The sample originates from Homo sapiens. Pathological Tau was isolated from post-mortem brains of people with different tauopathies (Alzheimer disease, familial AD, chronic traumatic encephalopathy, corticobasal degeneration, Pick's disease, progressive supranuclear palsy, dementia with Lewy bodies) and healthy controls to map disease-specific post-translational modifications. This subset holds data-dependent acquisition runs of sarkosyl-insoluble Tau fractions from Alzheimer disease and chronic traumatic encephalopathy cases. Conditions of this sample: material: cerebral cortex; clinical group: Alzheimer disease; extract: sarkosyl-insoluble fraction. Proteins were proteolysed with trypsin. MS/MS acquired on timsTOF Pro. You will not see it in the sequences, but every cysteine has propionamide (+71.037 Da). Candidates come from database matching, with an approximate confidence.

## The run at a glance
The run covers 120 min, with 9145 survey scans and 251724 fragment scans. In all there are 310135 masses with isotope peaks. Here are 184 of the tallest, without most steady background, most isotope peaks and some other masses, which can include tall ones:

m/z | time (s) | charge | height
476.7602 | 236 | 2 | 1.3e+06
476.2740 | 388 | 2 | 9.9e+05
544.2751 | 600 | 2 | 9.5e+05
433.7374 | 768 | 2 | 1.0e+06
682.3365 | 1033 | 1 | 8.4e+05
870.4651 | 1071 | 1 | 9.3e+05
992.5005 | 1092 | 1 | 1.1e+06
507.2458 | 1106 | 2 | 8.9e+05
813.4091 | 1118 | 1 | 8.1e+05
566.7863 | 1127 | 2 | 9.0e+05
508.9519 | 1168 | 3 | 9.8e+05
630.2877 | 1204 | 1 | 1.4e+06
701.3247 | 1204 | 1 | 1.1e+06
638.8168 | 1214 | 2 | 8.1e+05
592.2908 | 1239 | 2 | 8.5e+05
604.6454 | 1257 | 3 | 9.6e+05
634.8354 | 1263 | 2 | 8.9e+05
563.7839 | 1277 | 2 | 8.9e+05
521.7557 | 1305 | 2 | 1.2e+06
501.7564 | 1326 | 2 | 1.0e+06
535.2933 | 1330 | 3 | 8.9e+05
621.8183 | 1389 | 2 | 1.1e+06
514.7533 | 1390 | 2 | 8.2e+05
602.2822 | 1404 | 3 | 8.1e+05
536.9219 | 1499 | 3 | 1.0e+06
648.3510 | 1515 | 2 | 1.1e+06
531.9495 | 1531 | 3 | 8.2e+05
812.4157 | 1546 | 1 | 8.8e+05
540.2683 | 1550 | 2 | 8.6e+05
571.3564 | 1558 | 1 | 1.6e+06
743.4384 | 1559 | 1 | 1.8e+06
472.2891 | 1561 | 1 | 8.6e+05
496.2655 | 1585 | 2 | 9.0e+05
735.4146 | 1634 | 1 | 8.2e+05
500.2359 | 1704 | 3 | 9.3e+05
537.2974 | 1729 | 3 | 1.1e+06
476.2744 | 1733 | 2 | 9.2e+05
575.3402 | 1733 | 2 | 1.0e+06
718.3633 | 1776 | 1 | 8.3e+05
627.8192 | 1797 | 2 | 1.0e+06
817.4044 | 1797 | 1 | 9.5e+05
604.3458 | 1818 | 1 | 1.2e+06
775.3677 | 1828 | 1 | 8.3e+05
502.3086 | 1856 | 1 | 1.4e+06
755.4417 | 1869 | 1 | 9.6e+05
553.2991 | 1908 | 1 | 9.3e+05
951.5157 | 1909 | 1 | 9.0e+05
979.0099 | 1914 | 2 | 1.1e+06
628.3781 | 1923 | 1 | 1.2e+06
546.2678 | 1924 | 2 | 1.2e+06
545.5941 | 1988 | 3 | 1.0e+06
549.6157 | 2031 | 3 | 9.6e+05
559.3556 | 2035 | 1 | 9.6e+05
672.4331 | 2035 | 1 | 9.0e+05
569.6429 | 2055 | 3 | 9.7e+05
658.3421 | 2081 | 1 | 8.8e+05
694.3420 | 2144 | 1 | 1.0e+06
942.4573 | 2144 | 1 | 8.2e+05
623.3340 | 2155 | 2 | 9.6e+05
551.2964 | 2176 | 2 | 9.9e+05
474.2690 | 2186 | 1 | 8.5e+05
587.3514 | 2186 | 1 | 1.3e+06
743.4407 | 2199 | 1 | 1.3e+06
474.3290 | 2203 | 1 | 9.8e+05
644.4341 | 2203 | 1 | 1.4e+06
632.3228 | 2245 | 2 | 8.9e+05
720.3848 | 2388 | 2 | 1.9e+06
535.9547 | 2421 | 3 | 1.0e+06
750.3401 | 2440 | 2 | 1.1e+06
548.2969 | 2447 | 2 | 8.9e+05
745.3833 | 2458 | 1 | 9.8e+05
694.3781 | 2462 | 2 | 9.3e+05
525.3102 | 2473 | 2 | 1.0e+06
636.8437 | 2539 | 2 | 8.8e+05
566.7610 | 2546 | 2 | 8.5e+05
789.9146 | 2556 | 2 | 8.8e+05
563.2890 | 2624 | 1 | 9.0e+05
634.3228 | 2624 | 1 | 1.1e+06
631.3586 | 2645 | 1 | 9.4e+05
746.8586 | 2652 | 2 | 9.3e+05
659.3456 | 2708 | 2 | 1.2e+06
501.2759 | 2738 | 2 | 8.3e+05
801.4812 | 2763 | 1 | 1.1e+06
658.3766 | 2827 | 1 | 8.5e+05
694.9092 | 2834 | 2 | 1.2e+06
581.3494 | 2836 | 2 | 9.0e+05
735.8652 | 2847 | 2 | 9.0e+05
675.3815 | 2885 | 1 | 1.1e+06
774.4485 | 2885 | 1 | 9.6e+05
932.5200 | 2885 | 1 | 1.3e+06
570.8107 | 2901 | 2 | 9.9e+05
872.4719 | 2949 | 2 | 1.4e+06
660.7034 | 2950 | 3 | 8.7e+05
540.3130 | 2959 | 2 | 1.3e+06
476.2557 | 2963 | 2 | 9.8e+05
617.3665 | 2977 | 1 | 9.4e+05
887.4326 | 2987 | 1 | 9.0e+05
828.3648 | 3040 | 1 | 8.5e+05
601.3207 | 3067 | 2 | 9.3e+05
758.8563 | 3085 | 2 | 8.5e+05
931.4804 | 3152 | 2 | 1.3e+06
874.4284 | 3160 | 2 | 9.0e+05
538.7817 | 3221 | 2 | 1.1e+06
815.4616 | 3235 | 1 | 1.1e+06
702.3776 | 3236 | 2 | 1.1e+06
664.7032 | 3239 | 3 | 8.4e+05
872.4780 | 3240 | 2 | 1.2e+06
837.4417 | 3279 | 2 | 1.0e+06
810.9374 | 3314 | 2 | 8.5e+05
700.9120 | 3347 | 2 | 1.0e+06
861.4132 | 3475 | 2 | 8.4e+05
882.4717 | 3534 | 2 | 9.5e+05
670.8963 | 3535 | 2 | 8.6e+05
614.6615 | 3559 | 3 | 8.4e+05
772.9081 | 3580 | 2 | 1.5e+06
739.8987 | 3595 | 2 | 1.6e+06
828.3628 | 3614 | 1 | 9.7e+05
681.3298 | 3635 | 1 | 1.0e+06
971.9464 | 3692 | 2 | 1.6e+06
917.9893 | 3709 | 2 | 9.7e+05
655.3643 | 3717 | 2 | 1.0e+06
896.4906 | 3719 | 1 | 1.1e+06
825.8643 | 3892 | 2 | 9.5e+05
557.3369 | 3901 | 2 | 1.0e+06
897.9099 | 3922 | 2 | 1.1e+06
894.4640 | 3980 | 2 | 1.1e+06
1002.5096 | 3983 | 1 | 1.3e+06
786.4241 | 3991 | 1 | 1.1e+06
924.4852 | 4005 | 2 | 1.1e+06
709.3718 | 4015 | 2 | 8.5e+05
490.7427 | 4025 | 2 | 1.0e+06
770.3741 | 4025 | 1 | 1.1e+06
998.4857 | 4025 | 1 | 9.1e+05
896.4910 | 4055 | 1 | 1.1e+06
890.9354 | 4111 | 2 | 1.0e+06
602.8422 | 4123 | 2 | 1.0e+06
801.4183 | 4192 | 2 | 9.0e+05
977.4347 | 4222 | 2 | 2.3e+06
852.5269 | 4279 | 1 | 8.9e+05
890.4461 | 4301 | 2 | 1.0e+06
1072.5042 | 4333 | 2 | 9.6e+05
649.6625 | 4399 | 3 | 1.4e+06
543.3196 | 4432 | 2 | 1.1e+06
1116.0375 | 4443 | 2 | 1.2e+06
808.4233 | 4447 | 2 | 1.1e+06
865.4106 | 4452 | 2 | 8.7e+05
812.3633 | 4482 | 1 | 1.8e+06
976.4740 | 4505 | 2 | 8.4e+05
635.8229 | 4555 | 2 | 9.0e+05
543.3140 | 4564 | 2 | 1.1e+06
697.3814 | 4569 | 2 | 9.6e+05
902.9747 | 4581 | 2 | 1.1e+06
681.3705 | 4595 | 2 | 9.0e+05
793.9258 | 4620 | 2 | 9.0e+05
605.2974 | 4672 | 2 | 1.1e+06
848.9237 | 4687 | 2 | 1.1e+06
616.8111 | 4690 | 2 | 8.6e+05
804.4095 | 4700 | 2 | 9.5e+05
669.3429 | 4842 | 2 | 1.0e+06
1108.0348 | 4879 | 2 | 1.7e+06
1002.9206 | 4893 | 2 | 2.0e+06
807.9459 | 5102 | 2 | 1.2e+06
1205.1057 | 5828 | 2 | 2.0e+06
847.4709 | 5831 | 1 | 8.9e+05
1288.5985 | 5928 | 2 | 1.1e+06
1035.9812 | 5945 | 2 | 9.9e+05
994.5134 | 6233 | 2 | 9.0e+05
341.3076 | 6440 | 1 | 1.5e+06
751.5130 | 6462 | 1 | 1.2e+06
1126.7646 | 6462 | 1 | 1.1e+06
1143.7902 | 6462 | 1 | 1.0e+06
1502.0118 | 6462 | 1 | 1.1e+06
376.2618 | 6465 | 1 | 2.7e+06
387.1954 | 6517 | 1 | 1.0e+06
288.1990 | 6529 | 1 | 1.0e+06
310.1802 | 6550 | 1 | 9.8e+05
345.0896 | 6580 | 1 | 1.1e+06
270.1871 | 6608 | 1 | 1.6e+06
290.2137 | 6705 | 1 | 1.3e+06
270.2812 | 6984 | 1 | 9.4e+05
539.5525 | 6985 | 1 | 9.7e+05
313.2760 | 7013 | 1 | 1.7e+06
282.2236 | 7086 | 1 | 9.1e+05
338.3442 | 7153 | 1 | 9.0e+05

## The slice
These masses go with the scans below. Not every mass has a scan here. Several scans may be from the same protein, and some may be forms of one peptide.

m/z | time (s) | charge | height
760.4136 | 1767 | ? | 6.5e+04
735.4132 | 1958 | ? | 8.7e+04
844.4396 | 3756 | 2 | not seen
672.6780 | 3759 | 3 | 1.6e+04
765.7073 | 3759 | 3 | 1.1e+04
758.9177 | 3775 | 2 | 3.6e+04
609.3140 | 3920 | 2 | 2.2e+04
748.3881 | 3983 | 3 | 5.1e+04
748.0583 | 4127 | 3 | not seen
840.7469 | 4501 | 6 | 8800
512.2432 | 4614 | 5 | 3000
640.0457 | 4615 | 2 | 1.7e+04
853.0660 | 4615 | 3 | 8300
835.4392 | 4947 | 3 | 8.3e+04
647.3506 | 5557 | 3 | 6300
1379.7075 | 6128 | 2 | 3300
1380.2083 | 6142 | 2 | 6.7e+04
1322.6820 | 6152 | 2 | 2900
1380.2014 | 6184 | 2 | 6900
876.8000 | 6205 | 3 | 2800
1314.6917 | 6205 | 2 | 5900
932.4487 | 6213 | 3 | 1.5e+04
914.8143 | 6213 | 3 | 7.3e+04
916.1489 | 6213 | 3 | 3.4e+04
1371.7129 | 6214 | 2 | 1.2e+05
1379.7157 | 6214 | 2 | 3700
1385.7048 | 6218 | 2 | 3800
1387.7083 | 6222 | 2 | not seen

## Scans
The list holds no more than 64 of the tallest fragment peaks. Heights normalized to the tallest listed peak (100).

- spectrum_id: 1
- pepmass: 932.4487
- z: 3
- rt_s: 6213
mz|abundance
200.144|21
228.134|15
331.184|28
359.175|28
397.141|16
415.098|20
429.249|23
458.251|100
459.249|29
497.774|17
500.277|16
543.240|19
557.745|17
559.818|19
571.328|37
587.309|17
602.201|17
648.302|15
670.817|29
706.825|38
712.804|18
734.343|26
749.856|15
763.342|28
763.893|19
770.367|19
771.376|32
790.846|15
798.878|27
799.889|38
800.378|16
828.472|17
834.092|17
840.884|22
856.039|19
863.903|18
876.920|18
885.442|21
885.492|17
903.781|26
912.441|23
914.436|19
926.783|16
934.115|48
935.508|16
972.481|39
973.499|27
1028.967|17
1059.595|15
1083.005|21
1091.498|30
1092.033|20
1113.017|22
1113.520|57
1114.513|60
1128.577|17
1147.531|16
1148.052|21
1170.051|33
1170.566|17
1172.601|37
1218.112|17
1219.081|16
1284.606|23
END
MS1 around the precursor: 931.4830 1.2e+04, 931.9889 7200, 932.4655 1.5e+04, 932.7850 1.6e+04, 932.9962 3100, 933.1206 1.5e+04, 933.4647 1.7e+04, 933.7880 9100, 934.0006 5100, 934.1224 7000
Sequences that fit:
1) NIMVIPDLYLNAGGVTVSYFEWLK with an iron(III) ion in place of three protons (+52.911 Da) (unlocalised) - 0.40
2) other - 0.60
From: Glutamate dehydrogenase 1, mitochondrial (GLUD1, P00367), if the peptide is right
Annotation: [(228.134, "b2"), (331.184, "a3"), (359.175, "b3"), (429.249, "y3-17"), (571.328, "b5"), (885.442, "y6"), (926.783, "prec-17^3+"), (972.481, "y7"), (1113.017, "y19^2+"), (1113.520, "y19^2+ iso1"), (1172.601, "y9"), (1219.081, "y21^2+"), (1284.606, "y22^2+")]

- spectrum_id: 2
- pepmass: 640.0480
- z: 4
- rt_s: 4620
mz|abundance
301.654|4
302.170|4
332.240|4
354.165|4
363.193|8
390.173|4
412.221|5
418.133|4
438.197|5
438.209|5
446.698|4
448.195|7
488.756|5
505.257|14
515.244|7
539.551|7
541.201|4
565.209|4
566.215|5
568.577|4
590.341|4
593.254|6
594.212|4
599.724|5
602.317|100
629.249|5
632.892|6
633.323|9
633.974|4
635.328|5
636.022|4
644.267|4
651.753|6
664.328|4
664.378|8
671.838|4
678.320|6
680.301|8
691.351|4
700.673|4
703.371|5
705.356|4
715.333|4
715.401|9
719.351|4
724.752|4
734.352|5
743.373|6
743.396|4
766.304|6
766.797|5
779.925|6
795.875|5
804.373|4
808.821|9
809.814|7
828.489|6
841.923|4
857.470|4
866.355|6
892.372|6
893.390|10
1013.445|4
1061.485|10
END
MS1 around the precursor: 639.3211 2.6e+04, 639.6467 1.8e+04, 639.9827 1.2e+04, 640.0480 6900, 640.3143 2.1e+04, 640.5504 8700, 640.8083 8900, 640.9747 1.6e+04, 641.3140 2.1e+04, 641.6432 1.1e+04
Sequences that fit:
1) AKPYEGSILEADCDILIPAASEK with an iron(III) ion in place of three protons (+52.911 Da); the site is not settled - 0.40
2) other - 0.60
From: Glutamate dehydrogenase 1, mitochondrial (GLUD1, P00367), if the peptide is right
Annotation: [(363.193, "y3"), (505.257, "y5"), (602.317, "y6"), (715.333, "b7-18"), (715.401, "y7"), (808.821, "b14^2+"), (828.489, "y8")]

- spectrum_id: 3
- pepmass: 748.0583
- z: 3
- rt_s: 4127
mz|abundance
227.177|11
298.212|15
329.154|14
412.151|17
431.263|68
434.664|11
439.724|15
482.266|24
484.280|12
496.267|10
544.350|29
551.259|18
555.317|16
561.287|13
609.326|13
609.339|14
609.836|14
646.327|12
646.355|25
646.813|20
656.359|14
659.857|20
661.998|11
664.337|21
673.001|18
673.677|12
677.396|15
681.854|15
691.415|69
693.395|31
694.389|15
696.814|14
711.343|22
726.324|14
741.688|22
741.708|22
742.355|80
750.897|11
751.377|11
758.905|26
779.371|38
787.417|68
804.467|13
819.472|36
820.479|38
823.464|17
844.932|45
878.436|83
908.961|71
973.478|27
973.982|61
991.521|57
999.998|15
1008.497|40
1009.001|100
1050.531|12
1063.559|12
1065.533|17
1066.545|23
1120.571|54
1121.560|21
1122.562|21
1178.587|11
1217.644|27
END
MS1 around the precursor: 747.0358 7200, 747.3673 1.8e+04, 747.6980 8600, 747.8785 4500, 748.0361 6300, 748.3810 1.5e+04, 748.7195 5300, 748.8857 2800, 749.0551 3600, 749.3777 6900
Sequences that fit:
1) IIAEGANGPTTPEADKIFLER - 0.99
From: Glutamate dehydrogenase 1, mitochondrial (GLUD1, P00367) (or a close relative)
Annotation: [(227.177, "b2"), (298.212, "b3"), (484.280, "b5"), (555.317, "b6"), (609.326, "y10^2+"), (659.857, "y11^2+"), (677.396, "y5"), (758.905, "y13^2+"), (787.417, "y14^2+"), (999.998, "y19-17^2+"), (1008.497, "y19^2+"), (1122.562, "b12"), (1217.644, "y10")]

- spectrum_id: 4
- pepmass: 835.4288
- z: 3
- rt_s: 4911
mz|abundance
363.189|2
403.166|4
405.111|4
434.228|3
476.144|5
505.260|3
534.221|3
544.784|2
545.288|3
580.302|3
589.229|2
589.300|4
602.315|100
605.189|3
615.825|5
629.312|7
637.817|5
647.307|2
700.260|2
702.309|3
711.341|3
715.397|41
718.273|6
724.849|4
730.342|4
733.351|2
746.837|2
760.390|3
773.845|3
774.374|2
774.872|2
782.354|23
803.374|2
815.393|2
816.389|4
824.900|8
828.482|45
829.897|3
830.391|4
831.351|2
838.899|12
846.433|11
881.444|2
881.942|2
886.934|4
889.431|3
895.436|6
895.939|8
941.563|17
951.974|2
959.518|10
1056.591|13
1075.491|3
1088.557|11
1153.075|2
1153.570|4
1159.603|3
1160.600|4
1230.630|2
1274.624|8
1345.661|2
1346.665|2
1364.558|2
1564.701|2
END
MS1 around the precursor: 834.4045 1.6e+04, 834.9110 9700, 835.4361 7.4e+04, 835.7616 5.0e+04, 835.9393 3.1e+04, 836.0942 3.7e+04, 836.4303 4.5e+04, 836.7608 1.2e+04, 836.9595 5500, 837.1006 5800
Sequences that fit:
1) AKPYEGSILEADCDILIPAASEK - 0.99
From: Glutamate dehydrogenase 1, mitochondrial (GLUD1, P00367)
Annotation: [(363.189, "y3"), (403.166, "int CDI"), (434.228, "y4"), (476.144, "int ADCD"), (505.260, "y5"), (534.221, "int PYEGS"), (544.784, "b10^2+"), (580.302, "b11^2+"), (589.300, "b5"), (602.315, "y6"), (615.825, "y11^2+"), (629.312, "b12-17^2+"), (637.817, "b12^2+"), (647.307, "int PYEGSI"), (715.397, "y7"), (724.849, "b13^2+"), (733.351, "b7"), (773.845, "b14-17^2+"), (782.354, "b14^2+"), (828.482, "y8"), (829.897, "b15-18^2+"), (830.391, "b15-17^2+"), (838.899, "b15^2+"), (846.433, "b8"), (886.934, "b16-17^2+"), (895.436, "b16^2+"), (895.939, "b16^2+ iso1"), (941.563, "y9"), (951.974, "b17^2+"), (959.518, "b9"), (1056.591, "y10"), (1088.557, "b10"), (1153.075, "y21^2+"), (1153.570, "y21^2+ iso1"), (1159.603, "b11"), (1160.600, "b11 iso1"), (1230.630, "y11"), (1274.624, "b12"), (1345.661, "y12"), (1346.665, "y12 iso1")]

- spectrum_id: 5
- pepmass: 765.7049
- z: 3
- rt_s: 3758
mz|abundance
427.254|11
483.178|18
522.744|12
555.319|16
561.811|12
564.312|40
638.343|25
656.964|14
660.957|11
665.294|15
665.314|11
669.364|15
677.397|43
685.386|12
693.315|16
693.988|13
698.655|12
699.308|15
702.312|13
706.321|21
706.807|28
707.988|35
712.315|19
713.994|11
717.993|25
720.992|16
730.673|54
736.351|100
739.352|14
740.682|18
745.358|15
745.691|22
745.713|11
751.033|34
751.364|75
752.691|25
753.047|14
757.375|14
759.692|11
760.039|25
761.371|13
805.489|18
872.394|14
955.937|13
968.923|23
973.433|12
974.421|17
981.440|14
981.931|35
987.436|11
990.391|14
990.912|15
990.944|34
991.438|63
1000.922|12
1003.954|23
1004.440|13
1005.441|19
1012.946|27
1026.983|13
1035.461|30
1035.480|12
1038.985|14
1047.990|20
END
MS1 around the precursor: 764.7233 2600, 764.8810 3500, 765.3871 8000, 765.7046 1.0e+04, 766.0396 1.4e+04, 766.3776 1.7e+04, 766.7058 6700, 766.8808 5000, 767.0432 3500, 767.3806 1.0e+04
Sequences that fit:
1) IIAEGANGPTTPEADKIFLER plus an iron(III) ion in place of three protons (+52.911 Da), site not determined - 0.40
2) other - 0.60
From: Glutamate dehydrogenase 1, mitochondrial (GLUD1, P00367) (or a close relative), if the peptide is right
Annotation: [(427.254, "b4"), (522.744, "y8^2+"), (555.319, "b6"), (564.312, "y4"), (669.364, "b7"), (677.397, "y5"), (759.692, "prec-18^3+"), (805.489, "y6"), (973.433, "y7"), (990.944, "y18-17^2+"), (991.438, "y18-17^2+ iso1")]

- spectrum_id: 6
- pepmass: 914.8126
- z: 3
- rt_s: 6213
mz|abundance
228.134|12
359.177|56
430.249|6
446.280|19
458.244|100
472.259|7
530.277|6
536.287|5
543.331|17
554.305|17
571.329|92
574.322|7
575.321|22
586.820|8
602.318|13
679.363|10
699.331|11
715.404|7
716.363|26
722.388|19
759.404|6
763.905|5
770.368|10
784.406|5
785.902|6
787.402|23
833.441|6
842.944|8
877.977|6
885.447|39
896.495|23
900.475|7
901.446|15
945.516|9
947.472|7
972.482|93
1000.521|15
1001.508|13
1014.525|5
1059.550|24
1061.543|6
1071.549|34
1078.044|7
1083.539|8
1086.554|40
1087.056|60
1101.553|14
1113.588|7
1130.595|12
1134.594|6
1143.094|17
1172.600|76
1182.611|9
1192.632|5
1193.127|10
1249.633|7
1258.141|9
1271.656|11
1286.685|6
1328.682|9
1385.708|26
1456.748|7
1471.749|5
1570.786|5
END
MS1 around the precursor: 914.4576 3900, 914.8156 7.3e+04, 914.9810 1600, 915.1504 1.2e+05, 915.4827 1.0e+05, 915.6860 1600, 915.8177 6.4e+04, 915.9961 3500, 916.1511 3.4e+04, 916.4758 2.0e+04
Sequences that fit:
1) NIMVIPDLYLNAGGVTVSYFEWLK - 0.99
From: Glutamate dehydrogenase 1, mitochondrial (GLUD1, P00367)
Annotation: [(228.134, "b2"), (359.177, "b3"), (430.249, "a4"), (446.280, "y3"), (458.244, "b4"), (536.287, "y8^2+"), (543.331, "a5"), (554.305, "b5-17"), (571.329, "b5"), (575.321, "y4"), (602.318, "int PDLYL"), (716.363, "int PDLYLN"), (722.388, "y5"), (785.902, "y14^2+"), (833.441, "y15-18^2+"), (885.447, "y6"), (896.495, "b8"), (972.482, "y7"), (1059.550, "b9"), (1071.549, "y8"), (1078.044, "y19-17^2+"), (1086.554, "y19^2+"), (1087.056, "y19^2+ iso1"), (1134.594, "y20-17^2+"), (1143.094, "y20^2+"), (1172.600, "y9"), (1192.632, "y21^2+"), (1193.127, "y21^2+ iso1"), (1249.633, "y22-17^2+"), (1258.141, "y22^2+"), (1271.656, "y10"), (1286.685, "b11"), (1328.682, "y11"), (1385.708, "y12"), (1456.748, "y13"), (1471.749, "b14"), (1570.786, "y14")]

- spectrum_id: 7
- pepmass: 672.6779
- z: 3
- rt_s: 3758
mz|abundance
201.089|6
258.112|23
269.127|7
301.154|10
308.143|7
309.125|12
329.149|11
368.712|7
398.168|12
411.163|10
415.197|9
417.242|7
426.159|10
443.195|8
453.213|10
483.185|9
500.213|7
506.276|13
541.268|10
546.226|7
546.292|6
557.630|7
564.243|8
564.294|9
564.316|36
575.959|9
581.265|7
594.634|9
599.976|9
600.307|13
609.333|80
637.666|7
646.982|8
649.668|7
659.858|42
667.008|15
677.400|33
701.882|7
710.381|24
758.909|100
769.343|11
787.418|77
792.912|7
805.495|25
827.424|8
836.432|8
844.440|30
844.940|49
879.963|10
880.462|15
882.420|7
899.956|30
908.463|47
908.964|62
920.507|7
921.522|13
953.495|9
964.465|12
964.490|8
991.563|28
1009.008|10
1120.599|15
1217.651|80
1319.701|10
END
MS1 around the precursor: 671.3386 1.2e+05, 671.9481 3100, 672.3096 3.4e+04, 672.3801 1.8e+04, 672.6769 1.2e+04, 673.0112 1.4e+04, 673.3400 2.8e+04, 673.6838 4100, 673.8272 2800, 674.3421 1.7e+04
Against scan 3, the neutral mass is about 226.14 Da lighter. Shared peaks include that scan's y5, y10, y10^2+, y11^2+, y13^2+ and y14^2+.
Sequences that fit:
1) AEGANGPTTPEADKIFLER - 0.99
From: Glutamate dehydrogenase 1, mitochondrial (GLUD1, P00367) (or a close relative)
Annotation: [(201.089, "b2"), (258.112, "b3"), (269.127, "int NGP"), (301.154, "a4"), (329.149, "b4"), (415.197, "a5"), (417.242, "y3"), (426.159, "b5-17"), (443.195, "b5"), (483.185, "b6-17"), (500.213, "b6"), (541.268, "int PEADK"), (564.316, "y4"), (609.333, "y10^2+"), (659.858, "y11^2+"), (667.008, "prec-17^3+"), (677.400, "y5"), (710.381, "y12^2+"), (758.909, "y13^2+"), (787.418, "y14^2+"), (805.495, "y6"), (844.440, "y15^2+"), (844.940, "y15^2+ iso1"), (879.963, "y16^2+"), (880.462, "y16^2+ iso1"), (899.956, "y17-17^2+"), (908.463, "y17^2+"), (908.964, "y17^2+ iso1"), (964.465, "y18-17^2+"), (991.563, "y8"), (1120.599, "y9"), (1217.651, "y10")]

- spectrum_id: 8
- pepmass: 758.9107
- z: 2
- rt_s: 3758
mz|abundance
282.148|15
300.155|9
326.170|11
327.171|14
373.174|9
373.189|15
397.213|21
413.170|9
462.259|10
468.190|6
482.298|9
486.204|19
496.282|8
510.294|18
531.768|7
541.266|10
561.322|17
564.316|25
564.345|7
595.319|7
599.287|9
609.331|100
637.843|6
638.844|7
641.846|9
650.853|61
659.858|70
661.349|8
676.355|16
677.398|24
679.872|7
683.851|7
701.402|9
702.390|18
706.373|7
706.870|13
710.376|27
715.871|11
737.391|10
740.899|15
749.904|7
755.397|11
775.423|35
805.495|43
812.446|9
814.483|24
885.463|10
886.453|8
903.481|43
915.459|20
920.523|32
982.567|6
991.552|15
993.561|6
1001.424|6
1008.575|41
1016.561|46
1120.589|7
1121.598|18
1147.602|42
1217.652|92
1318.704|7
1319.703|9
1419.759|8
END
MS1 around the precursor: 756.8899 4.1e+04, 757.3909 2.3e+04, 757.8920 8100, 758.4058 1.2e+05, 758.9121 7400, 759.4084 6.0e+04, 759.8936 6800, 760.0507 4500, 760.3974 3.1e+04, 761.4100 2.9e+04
Compared with scan 7, the neutral mass is about 499.21 Da lighter. Shared peaks include that scan's y5, y6, y8, y9, y10, y10^2+, y11^2+ and y12^2+.
Sequences that fit:
1) PTTPEADKIFLER - 0.99
From: Glutamate dehydrogenase 1, mitochondrial (GLUD1, P00367) (or a close relative)
Annotation: [(282.148, "b3-18"), (300.155, "b3"), (397.213, "b4"), (413.170, "int PEAD"), (496.282, "y8^2+"), (541.266, "int PEADK"), (564.316, "y4"), (609.331, "y10^2+"), (650.853, "y11-18^2+"), (659.858, "y11^2+"), (677.398, "y5"), (710.376, "y12^2+"), (749.904, "prec-18^2+"), (805.495, "y6"), (903.481, "y7-17"), (920.523, "y7"), (991.552, "y8"), (1120.589, "y9"), (1217.652, "y10"), (1318.704, "y11"), (1319.703, "y11 iso1"), (1419.759, "y12")]

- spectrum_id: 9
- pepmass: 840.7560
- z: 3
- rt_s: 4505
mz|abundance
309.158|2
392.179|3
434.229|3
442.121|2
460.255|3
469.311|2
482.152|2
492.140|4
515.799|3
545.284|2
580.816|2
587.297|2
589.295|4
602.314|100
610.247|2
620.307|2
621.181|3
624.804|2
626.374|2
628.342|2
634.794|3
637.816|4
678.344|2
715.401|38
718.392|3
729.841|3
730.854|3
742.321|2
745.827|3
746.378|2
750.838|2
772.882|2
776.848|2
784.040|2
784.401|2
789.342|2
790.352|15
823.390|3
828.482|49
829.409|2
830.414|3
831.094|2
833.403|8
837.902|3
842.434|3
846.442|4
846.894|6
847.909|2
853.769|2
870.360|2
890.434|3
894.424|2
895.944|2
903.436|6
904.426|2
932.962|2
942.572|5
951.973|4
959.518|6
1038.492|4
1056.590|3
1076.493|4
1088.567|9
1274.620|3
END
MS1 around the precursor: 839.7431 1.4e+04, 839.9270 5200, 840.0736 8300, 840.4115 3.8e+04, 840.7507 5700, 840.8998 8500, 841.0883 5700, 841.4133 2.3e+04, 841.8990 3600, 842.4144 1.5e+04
Sequences that fit: no peptide assigned

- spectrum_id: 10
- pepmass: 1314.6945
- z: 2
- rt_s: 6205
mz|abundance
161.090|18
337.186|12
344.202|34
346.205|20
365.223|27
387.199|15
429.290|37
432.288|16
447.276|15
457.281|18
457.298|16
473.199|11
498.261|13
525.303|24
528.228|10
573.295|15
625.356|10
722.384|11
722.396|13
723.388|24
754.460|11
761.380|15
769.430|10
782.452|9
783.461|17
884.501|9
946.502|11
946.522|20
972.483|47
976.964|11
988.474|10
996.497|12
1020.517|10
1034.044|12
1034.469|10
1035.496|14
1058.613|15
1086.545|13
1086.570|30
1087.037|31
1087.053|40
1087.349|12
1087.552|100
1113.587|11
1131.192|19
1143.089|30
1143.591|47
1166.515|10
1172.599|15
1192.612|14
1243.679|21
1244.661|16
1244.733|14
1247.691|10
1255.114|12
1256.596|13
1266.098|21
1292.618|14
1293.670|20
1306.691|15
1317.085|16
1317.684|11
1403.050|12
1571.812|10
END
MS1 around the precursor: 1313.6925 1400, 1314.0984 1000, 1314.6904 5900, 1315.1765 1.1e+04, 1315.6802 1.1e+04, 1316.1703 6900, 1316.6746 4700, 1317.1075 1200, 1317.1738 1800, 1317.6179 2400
Compared with scan 6, the neutral mass is about 114.04 Da lighter. Shared peaks include scan 6's y5, y7, y9, y19^2+, y20^2+ and y21^2+. Moved by the same mass: scan 6's b4 to 344.202 (b3 here), b5 to 457.281 (b4 here), b8 to 782.452 (b7 here).
Sequences that fit:
1) IMVIPDLYLNAGGVTVSYFEWLK - 0.85
2) other - 0.15
From: Glutamate dehydrogenase 1, mitochondrial (GLUD1, P00367)
Annotation: [(344.202, "b3"), (429.290, "a4"), (457.281, "b4"), (722.384, "y5"), (782.452, "b7"), (972.483, "y7"), (1058.613, "b9"), (1086.545, "y19^2+"), (1087.037, "y19^2+ iso1"), (1143.089, "y20^2+"), (1143.591, "y20^2+ iso1"), (1172.599, "y9"), (1192.612, "y21^2+"), (1243.679, "b11")]

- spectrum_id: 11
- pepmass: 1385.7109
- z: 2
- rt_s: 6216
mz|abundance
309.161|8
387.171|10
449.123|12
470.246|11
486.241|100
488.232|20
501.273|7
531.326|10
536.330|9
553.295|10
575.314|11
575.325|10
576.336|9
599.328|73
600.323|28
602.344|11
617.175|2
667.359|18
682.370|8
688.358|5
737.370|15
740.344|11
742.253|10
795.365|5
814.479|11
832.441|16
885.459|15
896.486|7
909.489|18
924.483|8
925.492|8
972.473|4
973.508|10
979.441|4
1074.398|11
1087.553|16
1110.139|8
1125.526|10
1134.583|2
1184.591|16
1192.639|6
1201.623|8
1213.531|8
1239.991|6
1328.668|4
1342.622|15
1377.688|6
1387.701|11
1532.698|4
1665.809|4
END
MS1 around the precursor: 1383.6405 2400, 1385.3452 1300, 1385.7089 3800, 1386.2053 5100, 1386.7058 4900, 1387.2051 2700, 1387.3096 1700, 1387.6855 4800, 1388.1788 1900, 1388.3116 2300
Sequences that fit:
1) [+27.9949]-NIMVIPDLYLNAGGVTVSYFEWLK - 0.40
2) other - 0.60
From: Glutamate dehydrogenase 1, mitochondrial (GLUD1, P00367), if the peptide is right
Annotation: [(387.171, "b3"), (486.241, "b4"), (575.314, "y4"), (599.328, "b5"), (885.459, "y6"), (924.483, "b8"), (925.492, "b8 iso1"), (972.473, "y7"), (1087.553, "b9"), (1134.583, "y20-17^2+"), (1192.639, "y21^2+"), (1328.668, "y11")]

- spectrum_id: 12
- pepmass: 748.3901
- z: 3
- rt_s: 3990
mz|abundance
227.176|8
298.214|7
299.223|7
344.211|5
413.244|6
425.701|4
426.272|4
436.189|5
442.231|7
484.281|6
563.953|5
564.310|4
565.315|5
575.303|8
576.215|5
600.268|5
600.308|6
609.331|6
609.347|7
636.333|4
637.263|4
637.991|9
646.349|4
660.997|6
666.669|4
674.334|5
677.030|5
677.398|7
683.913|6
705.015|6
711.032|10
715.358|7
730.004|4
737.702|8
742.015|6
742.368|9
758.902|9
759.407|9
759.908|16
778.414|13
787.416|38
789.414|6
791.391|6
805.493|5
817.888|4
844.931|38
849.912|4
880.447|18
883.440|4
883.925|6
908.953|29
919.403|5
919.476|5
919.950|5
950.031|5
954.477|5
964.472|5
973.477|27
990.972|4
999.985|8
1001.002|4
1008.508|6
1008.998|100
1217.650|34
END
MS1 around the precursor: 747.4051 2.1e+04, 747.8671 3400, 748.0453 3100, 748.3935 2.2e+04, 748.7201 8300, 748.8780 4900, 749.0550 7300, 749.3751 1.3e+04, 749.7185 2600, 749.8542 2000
Relative to scan 3, the neutral mass is about 1.00 Da heavier. The peaks in common include scan 3's b2, b3, b5, y5, y10, y10^2+, y13^2+ and y14^2+. Shifted by that mass, divided by the ion's charge: scan 3's y19^2+ to 1008.998.
Sequences that fit:
1) IIAEGAN[+0.9840]GPTTPEADKIFLER - 0.99
From: Glutamate dehydrogenase 1, mitochondrial (GLUD1, P00367) (or a close relative)
Annotation: [(227.176, "b2"), (298.214, "b3"), (484.281, "b5"), (564.310, "y4"), (609.331, "y10^2+"), (677.398, "y5"), (758.902, "y13^2+"), (759.407, "y13^2+ iso1"), (759.908, "y13^2+ iso2"), (778.414, "y14-18^2+"), (787.416, "y14^2+"), (805.493, "y6"), (844.931, "y15^2+"), (880.447, "y16^2+"), (908.953, "y17^2+"), (964.472, "y18-18^2+"), (973.477, "y18^2+"), (999.985, "y19-18^2+"), (1008.508, "b11-18"), (1008.998, "y19^2+"), (1217.650, "y10")]

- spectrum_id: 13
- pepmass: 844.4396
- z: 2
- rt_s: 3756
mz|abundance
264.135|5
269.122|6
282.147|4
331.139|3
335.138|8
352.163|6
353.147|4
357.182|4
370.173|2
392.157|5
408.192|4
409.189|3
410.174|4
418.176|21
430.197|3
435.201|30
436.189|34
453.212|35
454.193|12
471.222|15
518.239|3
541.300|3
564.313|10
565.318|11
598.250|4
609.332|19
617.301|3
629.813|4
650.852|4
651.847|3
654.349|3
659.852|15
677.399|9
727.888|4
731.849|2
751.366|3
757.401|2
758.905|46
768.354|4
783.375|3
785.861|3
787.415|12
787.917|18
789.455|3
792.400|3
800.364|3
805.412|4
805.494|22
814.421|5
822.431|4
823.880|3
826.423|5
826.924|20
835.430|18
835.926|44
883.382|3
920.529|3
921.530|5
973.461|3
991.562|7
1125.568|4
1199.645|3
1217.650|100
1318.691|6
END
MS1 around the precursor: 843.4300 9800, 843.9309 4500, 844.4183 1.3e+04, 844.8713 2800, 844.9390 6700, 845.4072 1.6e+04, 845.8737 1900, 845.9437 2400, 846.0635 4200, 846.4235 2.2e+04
Relative to scan 8, the neutral mass is about 171.06 Da heavier. The peaks in common include scan 8's y5, y6, y7, y8, y10, y10^2+, y11 and y11^2+. Shifted by that mass: that scan's b3 to 471.222 (b5 here).
Sequences that fit:
1) NGPTTPEADKIFLER - 0.99
From: Glutamate dehydrogenase 1, mitochondrial (GLUD1, P00367) (or a close relative)
Annotation: [(269.122, "b3"), (352.163, "b4-18"), (353.147, "b4-17"), (370.173, "b4"), (453.212, "b5-18"), (454.193, "b5-17"), (471.222, "b5"), (564.313, "y4"), (609.332, "y10^2+"), (650.852, "y11-18^2+"), (654.349, "int PEADKI"), (659.852, "y11^2+"), (677.399, "y5"), (758.905, "y13^2+"), (768.354, "b8"), (787.415, "y14^2+"), (787.917, "y14^2+ iso1"), (805.494, "y6"), (835.430, "prec-18^2+"), (835.926, "prec-17^2+"), (883.382, "b9"), (920.529, "y7"), (991.562, "y8"), (1199.645, "y10-18"), (1217.650, "y10"), (1318.691, "y11")]

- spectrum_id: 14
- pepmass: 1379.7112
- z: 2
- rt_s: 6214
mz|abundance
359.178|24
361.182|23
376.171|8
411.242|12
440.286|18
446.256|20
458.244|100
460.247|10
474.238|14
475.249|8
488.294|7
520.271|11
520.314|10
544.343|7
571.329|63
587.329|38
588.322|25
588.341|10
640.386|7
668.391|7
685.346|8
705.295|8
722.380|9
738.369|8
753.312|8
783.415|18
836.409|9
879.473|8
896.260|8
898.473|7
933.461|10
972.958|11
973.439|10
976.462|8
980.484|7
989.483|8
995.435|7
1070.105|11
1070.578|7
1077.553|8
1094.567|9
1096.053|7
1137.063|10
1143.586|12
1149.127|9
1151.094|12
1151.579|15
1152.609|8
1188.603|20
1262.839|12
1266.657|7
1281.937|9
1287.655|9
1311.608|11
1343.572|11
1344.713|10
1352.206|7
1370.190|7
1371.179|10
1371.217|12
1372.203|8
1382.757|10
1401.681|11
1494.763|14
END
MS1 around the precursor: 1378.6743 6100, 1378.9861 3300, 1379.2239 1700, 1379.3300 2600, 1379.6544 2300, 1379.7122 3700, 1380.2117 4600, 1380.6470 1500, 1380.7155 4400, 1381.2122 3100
Sequences that fit: no reliable match

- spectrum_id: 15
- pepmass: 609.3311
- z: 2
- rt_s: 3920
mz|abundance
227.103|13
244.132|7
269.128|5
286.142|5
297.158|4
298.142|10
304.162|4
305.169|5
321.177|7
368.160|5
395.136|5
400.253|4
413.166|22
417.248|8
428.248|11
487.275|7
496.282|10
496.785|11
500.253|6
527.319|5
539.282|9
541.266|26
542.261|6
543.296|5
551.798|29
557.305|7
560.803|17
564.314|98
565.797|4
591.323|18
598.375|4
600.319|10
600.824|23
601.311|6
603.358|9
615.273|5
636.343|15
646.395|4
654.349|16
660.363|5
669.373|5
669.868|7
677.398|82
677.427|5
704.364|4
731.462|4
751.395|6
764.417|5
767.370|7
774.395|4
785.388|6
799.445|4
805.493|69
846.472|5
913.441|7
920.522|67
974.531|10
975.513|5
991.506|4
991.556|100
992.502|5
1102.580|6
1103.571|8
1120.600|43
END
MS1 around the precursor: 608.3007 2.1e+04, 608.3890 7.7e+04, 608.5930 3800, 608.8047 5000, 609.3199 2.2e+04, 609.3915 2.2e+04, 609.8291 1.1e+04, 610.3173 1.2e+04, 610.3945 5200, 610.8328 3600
Relative to scan 8, the neutral mass is about 299.16 Da lighter. Shared peaks include scan 8's y4, y5, y6, y7, y8, y8^2+ and y9. Shifted by that mass, divided by the ion's charge: that scan's y12^2+ to 560.803 (y9^2+ here).
Sequences that fit:
1) PEADKIFLER - 0.99
From: Glutamate dehydrogenase 1, mitochondrial (GLUD1, P00367) (or a close relative)
Annotation: [(227.103, "b2"), (244.132, "int DK"), (298.142, "b3"), (304.162, "y2"), (413.166, "b4"), (417.248, "y3"), (428.248, "int ADKI"), (487.275, "y8-18^2+"), (496.282, "y8^2+"), (496.785, "y8^2+ iso1"), (541.266, "b5"), (551.798, "y9-18^2+"), (560.803, "y9^2+"), (564.314, "y4"), (600.319, "prec-18^2+"), (600.824, "prec-17^2+"), (636.343, "b6-18"), (654.349, "b6"), (660.363, "y5-17"), (677.398, "y5"), (805.493, "y6"), (920.522, "y7"), (974.531, "y8-17"), (991.556, "y8"), (1102.580, "y9-18"), (1103.571, "y9-17"), (1120.600, "y9")]

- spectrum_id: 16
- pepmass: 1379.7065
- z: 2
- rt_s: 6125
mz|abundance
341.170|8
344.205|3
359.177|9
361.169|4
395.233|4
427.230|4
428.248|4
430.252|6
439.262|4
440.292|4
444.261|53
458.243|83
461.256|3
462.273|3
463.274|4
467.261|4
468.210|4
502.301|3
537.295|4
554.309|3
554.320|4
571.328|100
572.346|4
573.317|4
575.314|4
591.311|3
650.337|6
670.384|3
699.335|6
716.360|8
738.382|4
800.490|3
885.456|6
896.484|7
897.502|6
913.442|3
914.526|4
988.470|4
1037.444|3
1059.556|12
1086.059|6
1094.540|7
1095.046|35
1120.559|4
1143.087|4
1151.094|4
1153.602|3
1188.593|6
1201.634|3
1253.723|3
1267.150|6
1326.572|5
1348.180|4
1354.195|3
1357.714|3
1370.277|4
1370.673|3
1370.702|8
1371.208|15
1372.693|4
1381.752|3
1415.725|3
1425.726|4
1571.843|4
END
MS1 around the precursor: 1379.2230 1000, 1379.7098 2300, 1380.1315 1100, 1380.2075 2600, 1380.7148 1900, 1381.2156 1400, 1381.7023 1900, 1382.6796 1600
Sequences that fit: none found

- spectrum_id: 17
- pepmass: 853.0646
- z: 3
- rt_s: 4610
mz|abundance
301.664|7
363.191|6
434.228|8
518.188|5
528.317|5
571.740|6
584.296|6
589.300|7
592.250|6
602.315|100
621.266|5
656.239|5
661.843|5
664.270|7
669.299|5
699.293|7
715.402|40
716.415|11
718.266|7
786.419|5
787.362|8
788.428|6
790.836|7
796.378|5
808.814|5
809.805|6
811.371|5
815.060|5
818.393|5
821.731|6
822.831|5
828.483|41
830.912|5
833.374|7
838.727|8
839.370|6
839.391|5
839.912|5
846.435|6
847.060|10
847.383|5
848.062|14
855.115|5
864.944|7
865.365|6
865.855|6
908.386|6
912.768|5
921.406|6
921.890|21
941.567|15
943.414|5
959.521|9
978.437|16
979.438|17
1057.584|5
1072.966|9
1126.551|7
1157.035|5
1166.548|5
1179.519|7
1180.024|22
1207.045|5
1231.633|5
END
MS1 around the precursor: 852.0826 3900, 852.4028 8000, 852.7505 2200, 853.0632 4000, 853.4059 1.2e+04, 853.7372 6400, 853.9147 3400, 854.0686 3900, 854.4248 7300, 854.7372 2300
Compared with scan 4, the neutral mass is about 52.91 Da heavier. Shared peaks include scan 4's b8, b9, y3, y4, y6, y7, y8 and y9. Shifted by that mass, divided by the ion's charge: scan 4's b12^2+ to 664.270, b14^2+ to 808.814, b15^2+ to 865.365, b16^2+ to 921.890, b17^2+ to 978.437.
Sequences that fit:
1) AKPYEGSILEADCDILIPAASEK and an iron(III) ion in place of three protons (+52.911 Da), position not fixed by the fragments - 0.90
From: Glutamate dehydrogenase 1, mitochondrial (GLUD1, P00367)
Annotation: [(301.664, "y6^2+"), (363.191, "y3"), (434.228, "y4"), (584.296, "y6-18"), (589.300, "b5"), (602.315, "y6"), (664.270, "b12^2+"), (715.402, "y7"), (790.836, "y14-18^2+"), (808.814, "b14^2+"), (828.483, "y8"), (846.435, "b8"), (847.060, "prec-18^3+"), (847.383, "prec-17^3+"), (865.365, "b15^2+"), (921.890, "b16^2+"), (941.567, "y9"), (959.521, "b9"), (978.437, "b17^2+"), (1179.519, "y21^2+")]

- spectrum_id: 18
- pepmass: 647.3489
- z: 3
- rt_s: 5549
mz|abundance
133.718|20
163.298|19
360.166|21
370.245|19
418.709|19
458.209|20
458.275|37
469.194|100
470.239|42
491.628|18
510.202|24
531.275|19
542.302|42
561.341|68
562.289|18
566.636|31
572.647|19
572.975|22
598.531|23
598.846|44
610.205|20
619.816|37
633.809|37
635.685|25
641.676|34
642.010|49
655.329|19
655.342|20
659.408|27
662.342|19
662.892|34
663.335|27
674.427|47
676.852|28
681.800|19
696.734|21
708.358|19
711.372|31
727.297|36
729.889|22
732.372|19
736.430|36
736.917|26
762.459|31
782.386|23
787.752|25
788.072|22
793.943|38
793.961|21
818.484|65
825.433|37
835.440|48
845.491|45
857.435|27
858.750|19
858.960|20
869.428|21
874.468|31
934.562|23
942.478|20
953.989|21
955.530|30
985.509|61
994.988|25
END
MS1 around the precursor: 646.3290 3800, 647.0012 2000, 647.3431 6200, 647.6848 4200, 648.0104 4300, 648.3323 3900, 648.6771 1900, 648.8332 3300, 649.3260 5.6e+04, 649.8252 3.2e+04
Sequences that fit:
1) [-18.0106]-ELEDFKLQHGSILGFPK - 0.70
2) other - 0.30
From: Glutamate dehydrogenase 1, mitochondrial (GLUD1, P00367) (or a close relative), if the peptide is right
Annotation: [(370.245, "int KLQ"), (469.194, "b4"), (542.302, "y10^2+"), (561.341, "y5"), (572.647, "y15^3+"), (598.846, "y11^2+"), (633.809, "b11^2+"), (641.676, "prec-17^3+"), (642.010, "prec-17^3+ iso1"), (662.892, "y12^2+"), (674.427, "y6"), (736.430, "y13^2+"), (793.943, "y14^2+"), (818.484, "y8"), (857.435, "b7"), (955.530, "y9"), (985.509, "b8")]

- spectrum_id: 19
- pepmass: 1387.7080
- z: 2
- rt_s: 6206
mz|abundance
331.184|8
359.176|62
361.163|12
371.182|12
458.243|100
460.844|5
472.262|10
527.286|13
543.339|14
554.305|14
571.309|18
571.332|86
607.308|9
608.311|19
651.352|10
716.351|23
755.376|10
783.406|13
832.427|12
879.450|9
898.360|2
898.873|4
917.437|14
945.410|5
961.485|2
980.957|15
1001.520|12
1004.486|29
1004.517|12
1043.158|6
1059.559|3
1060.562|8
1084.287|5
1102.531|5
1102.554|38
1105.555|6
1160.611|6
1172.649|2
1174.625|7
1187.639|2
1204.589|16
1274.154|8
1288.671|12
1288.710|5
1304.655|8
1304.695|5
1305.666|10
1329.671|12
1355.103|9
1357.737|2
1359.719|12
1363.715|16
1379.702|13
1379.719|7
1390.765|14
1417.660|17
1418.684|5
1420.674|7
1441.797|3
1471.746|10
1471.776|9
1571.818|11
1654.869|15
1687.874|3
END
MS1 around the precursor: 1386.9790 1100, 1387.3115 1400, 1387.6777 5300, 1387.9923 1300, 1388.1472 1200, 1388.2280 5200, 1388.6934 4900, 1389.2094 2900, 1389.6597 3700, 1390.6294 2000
Sequences that fit: no confident match

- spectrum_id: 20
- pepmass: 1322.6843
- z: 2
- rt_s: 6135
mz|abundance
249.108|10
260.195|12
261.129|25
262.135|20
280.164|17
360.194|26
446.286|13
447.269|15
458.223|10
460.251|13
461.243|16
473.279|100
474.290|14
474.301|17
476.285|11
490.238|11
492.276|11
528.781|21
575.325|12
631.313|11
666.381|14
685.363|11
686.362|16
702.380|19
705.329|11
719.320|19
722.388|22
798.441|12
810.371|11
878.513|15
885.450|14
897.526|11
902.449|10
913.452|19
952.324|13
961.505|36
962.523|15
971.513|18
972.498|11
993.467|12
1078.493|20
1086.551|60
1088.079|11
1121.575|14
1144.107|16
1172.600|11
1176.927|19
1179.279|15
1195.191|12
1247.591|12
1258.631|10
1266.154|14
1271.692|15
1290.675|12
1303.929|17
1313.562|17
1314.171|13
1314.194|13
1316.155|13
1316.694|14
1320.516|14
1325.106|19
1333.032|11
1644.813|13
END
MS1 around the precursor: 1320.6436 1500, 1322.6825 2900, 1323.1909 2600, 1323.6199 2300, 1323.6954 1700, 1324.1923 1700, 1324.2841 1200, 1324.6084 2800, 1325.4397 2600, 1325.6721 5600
Relative to scan 10, this peptide measures about 15.98 Da heavier. Recurring here: scan 10's y5, y7, y9 and y19^2+. Shifted by that mass: that scan's b7 to 798.441.
Sequences that fit:
1) IM[+15.9949]VIPDLYLNAGGVTVSYFEWLK - 0.99
From: Glutamate dehydrogenase 1, mitochondrial (GLUD1, P00367)
Annotation: [(260.195, "y2"), (261.129, "b2"), (360.194, "b3"), (473.279, "b4"), (575.325, "y4"), (685.363, "b6"), (722.388, "y5"), (798.441, "b7"), (885.450, "y6"), (961.505, "b8"), (971.513, "y17-18^2+"), (972.498, "y7"), (1086.551, "y19^2+"), (1172.600, "y9"), (1266.154, "y22^2+"), (1271.692, "y10"), (1314.171, "prec-17^2+"), (1316.694, "b12")]

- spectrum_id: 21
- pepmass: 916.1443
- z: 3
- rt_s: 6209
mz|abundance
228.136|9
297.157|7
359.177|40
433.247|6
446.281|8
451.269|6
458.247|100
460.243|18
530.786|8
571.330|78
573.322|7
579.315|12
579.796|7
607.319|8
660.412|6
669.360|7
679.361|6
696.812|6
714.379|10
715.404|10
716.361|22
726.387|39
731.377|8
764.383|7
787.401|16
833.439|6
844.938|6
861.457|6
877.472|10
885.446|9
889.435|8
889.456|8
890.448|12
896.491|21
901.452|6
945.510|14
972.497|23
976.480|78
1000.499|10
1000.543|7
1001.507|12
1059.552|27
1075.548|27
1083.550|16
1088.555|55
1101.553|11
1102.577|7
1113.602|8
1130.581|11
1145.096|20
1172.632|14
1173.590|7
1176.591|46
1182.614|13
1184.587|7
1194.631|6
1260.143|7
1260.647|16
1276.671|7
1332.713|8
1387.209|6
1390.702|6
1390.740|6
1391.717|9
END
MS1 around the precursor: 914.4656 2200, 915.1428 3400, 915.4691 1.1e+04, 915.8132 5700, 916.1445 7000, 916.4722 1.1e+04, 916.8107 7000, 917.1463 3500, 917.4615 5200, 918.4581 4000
Against scan 6, this peptide measures about 4.00 Da heavier. Shared peaks include scan 6's b2, b3, b4, b5, b8 and b9. Shifted by that mass: scan 6's y4 to 579.315, y5 to 726.387, y6 to 889.435, y7 to 976.480, y8 to 1075.548.
Sequences that fit:
1) NIMVIPDLYLNAGGVTVSYFEW[+3.9949]LK - 0.80
2) other - 0.20
From: Glutamate dehydrogenase 1, mitochondrial (GLUD1, P00367), if the peptide is right
Annotation: [(228.136, "b2"), (359.177, "b3"), (433.247, "y3-17"), (458.247, "b4"), (571.330, "b5"), (579.315, "y4"), (579.796, "y9-18^2+"), (716.361, "int PDLYLN"), (726.387, "y5"), (889.435, "y6"), (896.491, "b8"), (976.480, "y7"), (1059.552, "b9"), (1075.548, "y8"), (1088.555, "y19^2+"), (1145.096, "y20^2+"), (1172.632, "b10"), (1176.591, "y9"), (1194.631, "y21^2+"), (1260.143, "y22^2+"), (1260.647, "y22^2+ iso1")]

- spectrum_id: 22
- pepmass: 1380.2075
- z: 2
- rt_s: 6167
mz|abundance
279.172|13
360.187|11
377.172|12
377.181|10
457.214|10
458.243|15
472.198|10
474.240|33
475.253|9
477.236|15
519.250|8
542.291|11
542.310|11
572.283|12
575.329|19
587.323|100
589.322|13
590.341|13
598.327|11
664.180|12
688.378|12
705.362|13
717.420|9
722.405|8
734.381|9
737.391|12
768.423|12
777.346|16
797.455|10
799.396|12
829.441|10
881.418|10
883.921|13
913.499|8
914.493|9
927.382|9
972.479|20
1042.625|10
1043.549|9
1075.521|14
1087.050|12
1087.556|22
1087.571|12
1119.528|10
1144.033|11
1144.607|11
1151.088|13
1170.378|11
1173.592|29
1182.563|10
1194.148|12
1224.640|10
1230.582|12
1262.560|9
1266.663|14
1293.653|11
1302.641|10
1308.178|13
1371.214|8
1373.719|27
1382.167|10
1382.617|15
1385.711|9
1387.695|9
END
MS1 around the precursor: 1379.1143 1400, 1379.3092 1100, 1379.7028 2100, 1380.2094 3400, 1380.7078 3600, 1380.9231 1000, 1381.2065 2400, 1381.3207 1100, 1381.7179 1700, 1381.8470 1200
Against scan 6, the neutral mass is about 16.98 Da heavier. The peaks in common include that scan's y4, y7 and y12.
Sequences that fit:
1) NIM[+15.9949]VIPDLYLN[+0.9840]AGGVTVSYFEWLK - 0.50
2) other - 0.50
From: Glutamate dehydrogenase 1, mitochondrial (GLUD1, P00367), if the peptide is right
Annotation: [(457.214, "b4-17"), (474.240, "b4"), (575.329, "y4"), (587.323, "b5"), (705.362, "y5-17"), (799.396, "b7"), (972.479, "y7"), (1087.050, "y19^2+"), (1087.556, "y19^2+ iso1"), (1266.663, "y22^2+"), (1371.214, "prec-18^2+"), (1385.711, "y12")]

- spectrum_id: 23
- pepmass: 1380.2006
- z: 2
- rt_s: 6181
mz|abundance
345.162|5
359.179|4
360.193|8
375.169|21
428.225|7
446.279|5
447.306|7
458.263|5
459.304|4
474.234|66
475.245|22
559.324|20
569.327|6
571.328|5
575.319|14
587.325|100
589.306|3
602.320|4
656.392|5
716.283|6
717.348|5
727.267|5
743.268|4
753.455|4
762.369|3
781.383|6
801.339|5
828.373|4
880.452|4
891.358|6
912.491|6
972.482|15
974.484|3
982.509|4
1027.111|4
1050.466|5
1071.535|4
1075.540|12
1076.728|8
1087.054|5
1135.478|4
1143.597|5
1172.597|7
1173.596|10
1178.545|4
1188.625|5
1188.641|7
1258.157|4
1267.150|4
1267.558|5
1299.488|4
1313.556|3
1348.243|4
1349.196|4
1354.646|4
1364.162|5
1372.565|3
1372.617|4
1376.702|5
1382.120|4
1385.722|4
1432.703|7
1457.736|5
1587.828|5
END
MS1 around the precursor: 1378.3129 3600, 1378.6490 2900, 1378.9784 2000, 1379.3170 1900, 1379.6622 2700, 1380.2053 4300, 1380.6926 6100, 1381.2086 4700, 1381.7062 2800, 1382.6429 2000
Compared with scan 6, this peptide measures about 16.97 Da heavier. The peaks in common include scan 6's y3, y4, y7, y8, y9 and y12.
Sequences that fit:
1) NIM[+15.9949]VIPDLYLN[+0.9840]AGGVTVSYFEWLK - 0.55
2) other - 0.45
From: Glutamate dehydrogenase 1, mitochondrial (GLUD1, P00367), if the peptide is right
Annotation: [(375.169, "b3"), (446.279, "y3"), (474.234, "b4"), (575.319, "y4"), (587.325, "b5"), (602.320, "int PDLYL"), (717.348, "int PDLYLN[+0.9840]"), (781.383, "b7-18"), (912.491, "b8"), (972.482, "y7"), (1071.535, "y8"), (1075.540, "b9"), (1087.054, "y19^2+"), (1143.597, "y20^2+"), (1172.597, "y9"), (1188.641, "b10"), (1385.722, "y12"), (1587.828, "b15")]

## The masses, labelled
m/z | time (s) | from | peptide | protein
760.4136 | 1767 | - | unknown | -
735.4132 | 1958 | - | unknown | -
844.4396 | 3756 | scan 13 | NGPTTPEADKIFLER | GLUD1 (or a close relative)
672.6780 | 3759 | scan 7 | AEGANGPTTPEADKIFLER | GLUD1 (or a close relative)
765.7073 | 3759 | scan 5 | IIAEGANGPTTPEADKIFLER plus an iron(III) ion in place of three protons (+52.911 Da), site not determined (only a guess) | GLUD1 (or a close relative), if the peptide is right
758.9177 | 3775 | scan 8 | PTTPEADKIFLER | GLUD1 (or a close relative)
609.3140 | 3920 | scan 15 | PEADKIFLER | GLUD1 (or a close relative)
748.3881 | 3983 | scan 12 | IIAEGAN[+0.9840]GPTTPEADKIFLER | GLUD1 (or a close relative)
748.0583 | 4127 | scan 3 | IIAEGANGPTTPEADKIFLER | GLUD1 (or a close relative)
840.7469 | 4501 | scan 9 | unknown | -
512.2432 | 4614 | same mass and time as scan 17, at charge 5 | AKPYEGSILEADCDILIPAASEK and an iron(III) ion in place of three protons (+52.911 Da), position not fixed by the fragments | GLUD1
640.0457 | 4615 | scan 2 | AKPYEGSILEADCDILIPAASEK and an iron(III) ion in place of three protons (+52.911 Da), position not fixed by the fragments (only a guess) | GLUD1, if the peptide is right
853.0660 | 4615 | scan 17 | AKPYEGSILEADCDILIPAASEK + an iron(III) ion in place of three protons (+52.911 Da) (site open) | GLUD1
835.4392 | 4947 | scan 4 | AKPYEGSILEADCDILIPAASEK | GLUD1
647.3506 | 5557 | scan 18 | [-18.0106]-ELEDFKLQHGSILGFPK (uncertain) | GLUD1 (or a close relative), if the peptide is right
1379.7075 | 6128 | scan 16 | unknown | -
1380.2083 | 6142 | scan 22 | NIM[+15.9949]VIPDLYLN[+0.9840]AGGVTVSYFEWLK (uncertain) | GLUD1, if the peptide is right
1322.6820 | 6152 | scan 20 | IM[+15.9949]VIPDLYLNAGGVTVSYFEWLK | GLUD1
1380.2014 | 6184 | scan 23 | NIM[+15.9949]VIPDLYLN[+0.9840]AGGVTVSYFEWLK (uncertain) | GLUD1, if the peptide is right
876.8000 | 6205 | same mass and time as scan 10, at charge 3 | IMVIPDLYLNAGGVTVSYFEWLK | GLUD1
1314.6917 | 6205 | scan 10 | IMVIPDLYLNAGGVTVSYFEWLK | GLUD1
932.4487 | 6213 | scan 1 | NIMVIPDLYLNAGGVTVSYFEWLK and an iron(III) ion in place of three protons (+52.911 Da), position not fixed by the fragments (only a guess) | GLUD1, if the peptide is right
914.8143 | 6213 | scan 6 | NIMVIPDLYLNAGGVTVSYFEWLK | GLUD1
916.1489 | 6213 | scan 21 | NIMVIPDLYLNAGGVTVSYFEW[+3.9949]LK (uncertain) | GLUD1, if the peptide is right
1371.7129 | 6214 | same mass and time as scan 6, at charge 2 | NIMVIPDLYLNAGGVTVSYFEWLK | GLUD1
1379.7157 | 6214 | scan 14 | unknown | -
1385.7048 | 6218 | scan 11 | [+27.9949]-NIMVIPDLYLNAGGVTVSYFEWLK (only a guess) | GLUD1, if the peptide is right
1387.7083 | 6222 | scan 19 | unknown | -

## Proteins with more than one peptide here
- Scans 3, 4, 6, 7, 8, 10, 12, 13, 15, 17 and 20: 8 peptides of Glutamate dehydrogenase 1, mitochondrial (GLUD1, P00367). These scans cover residues 364-386 and 400-444 of its 558 residues. 5 of the peptides could also come from a close relative. Scans 1, 2, 5, 11, 18, 21, 22 and 23 may belong here too.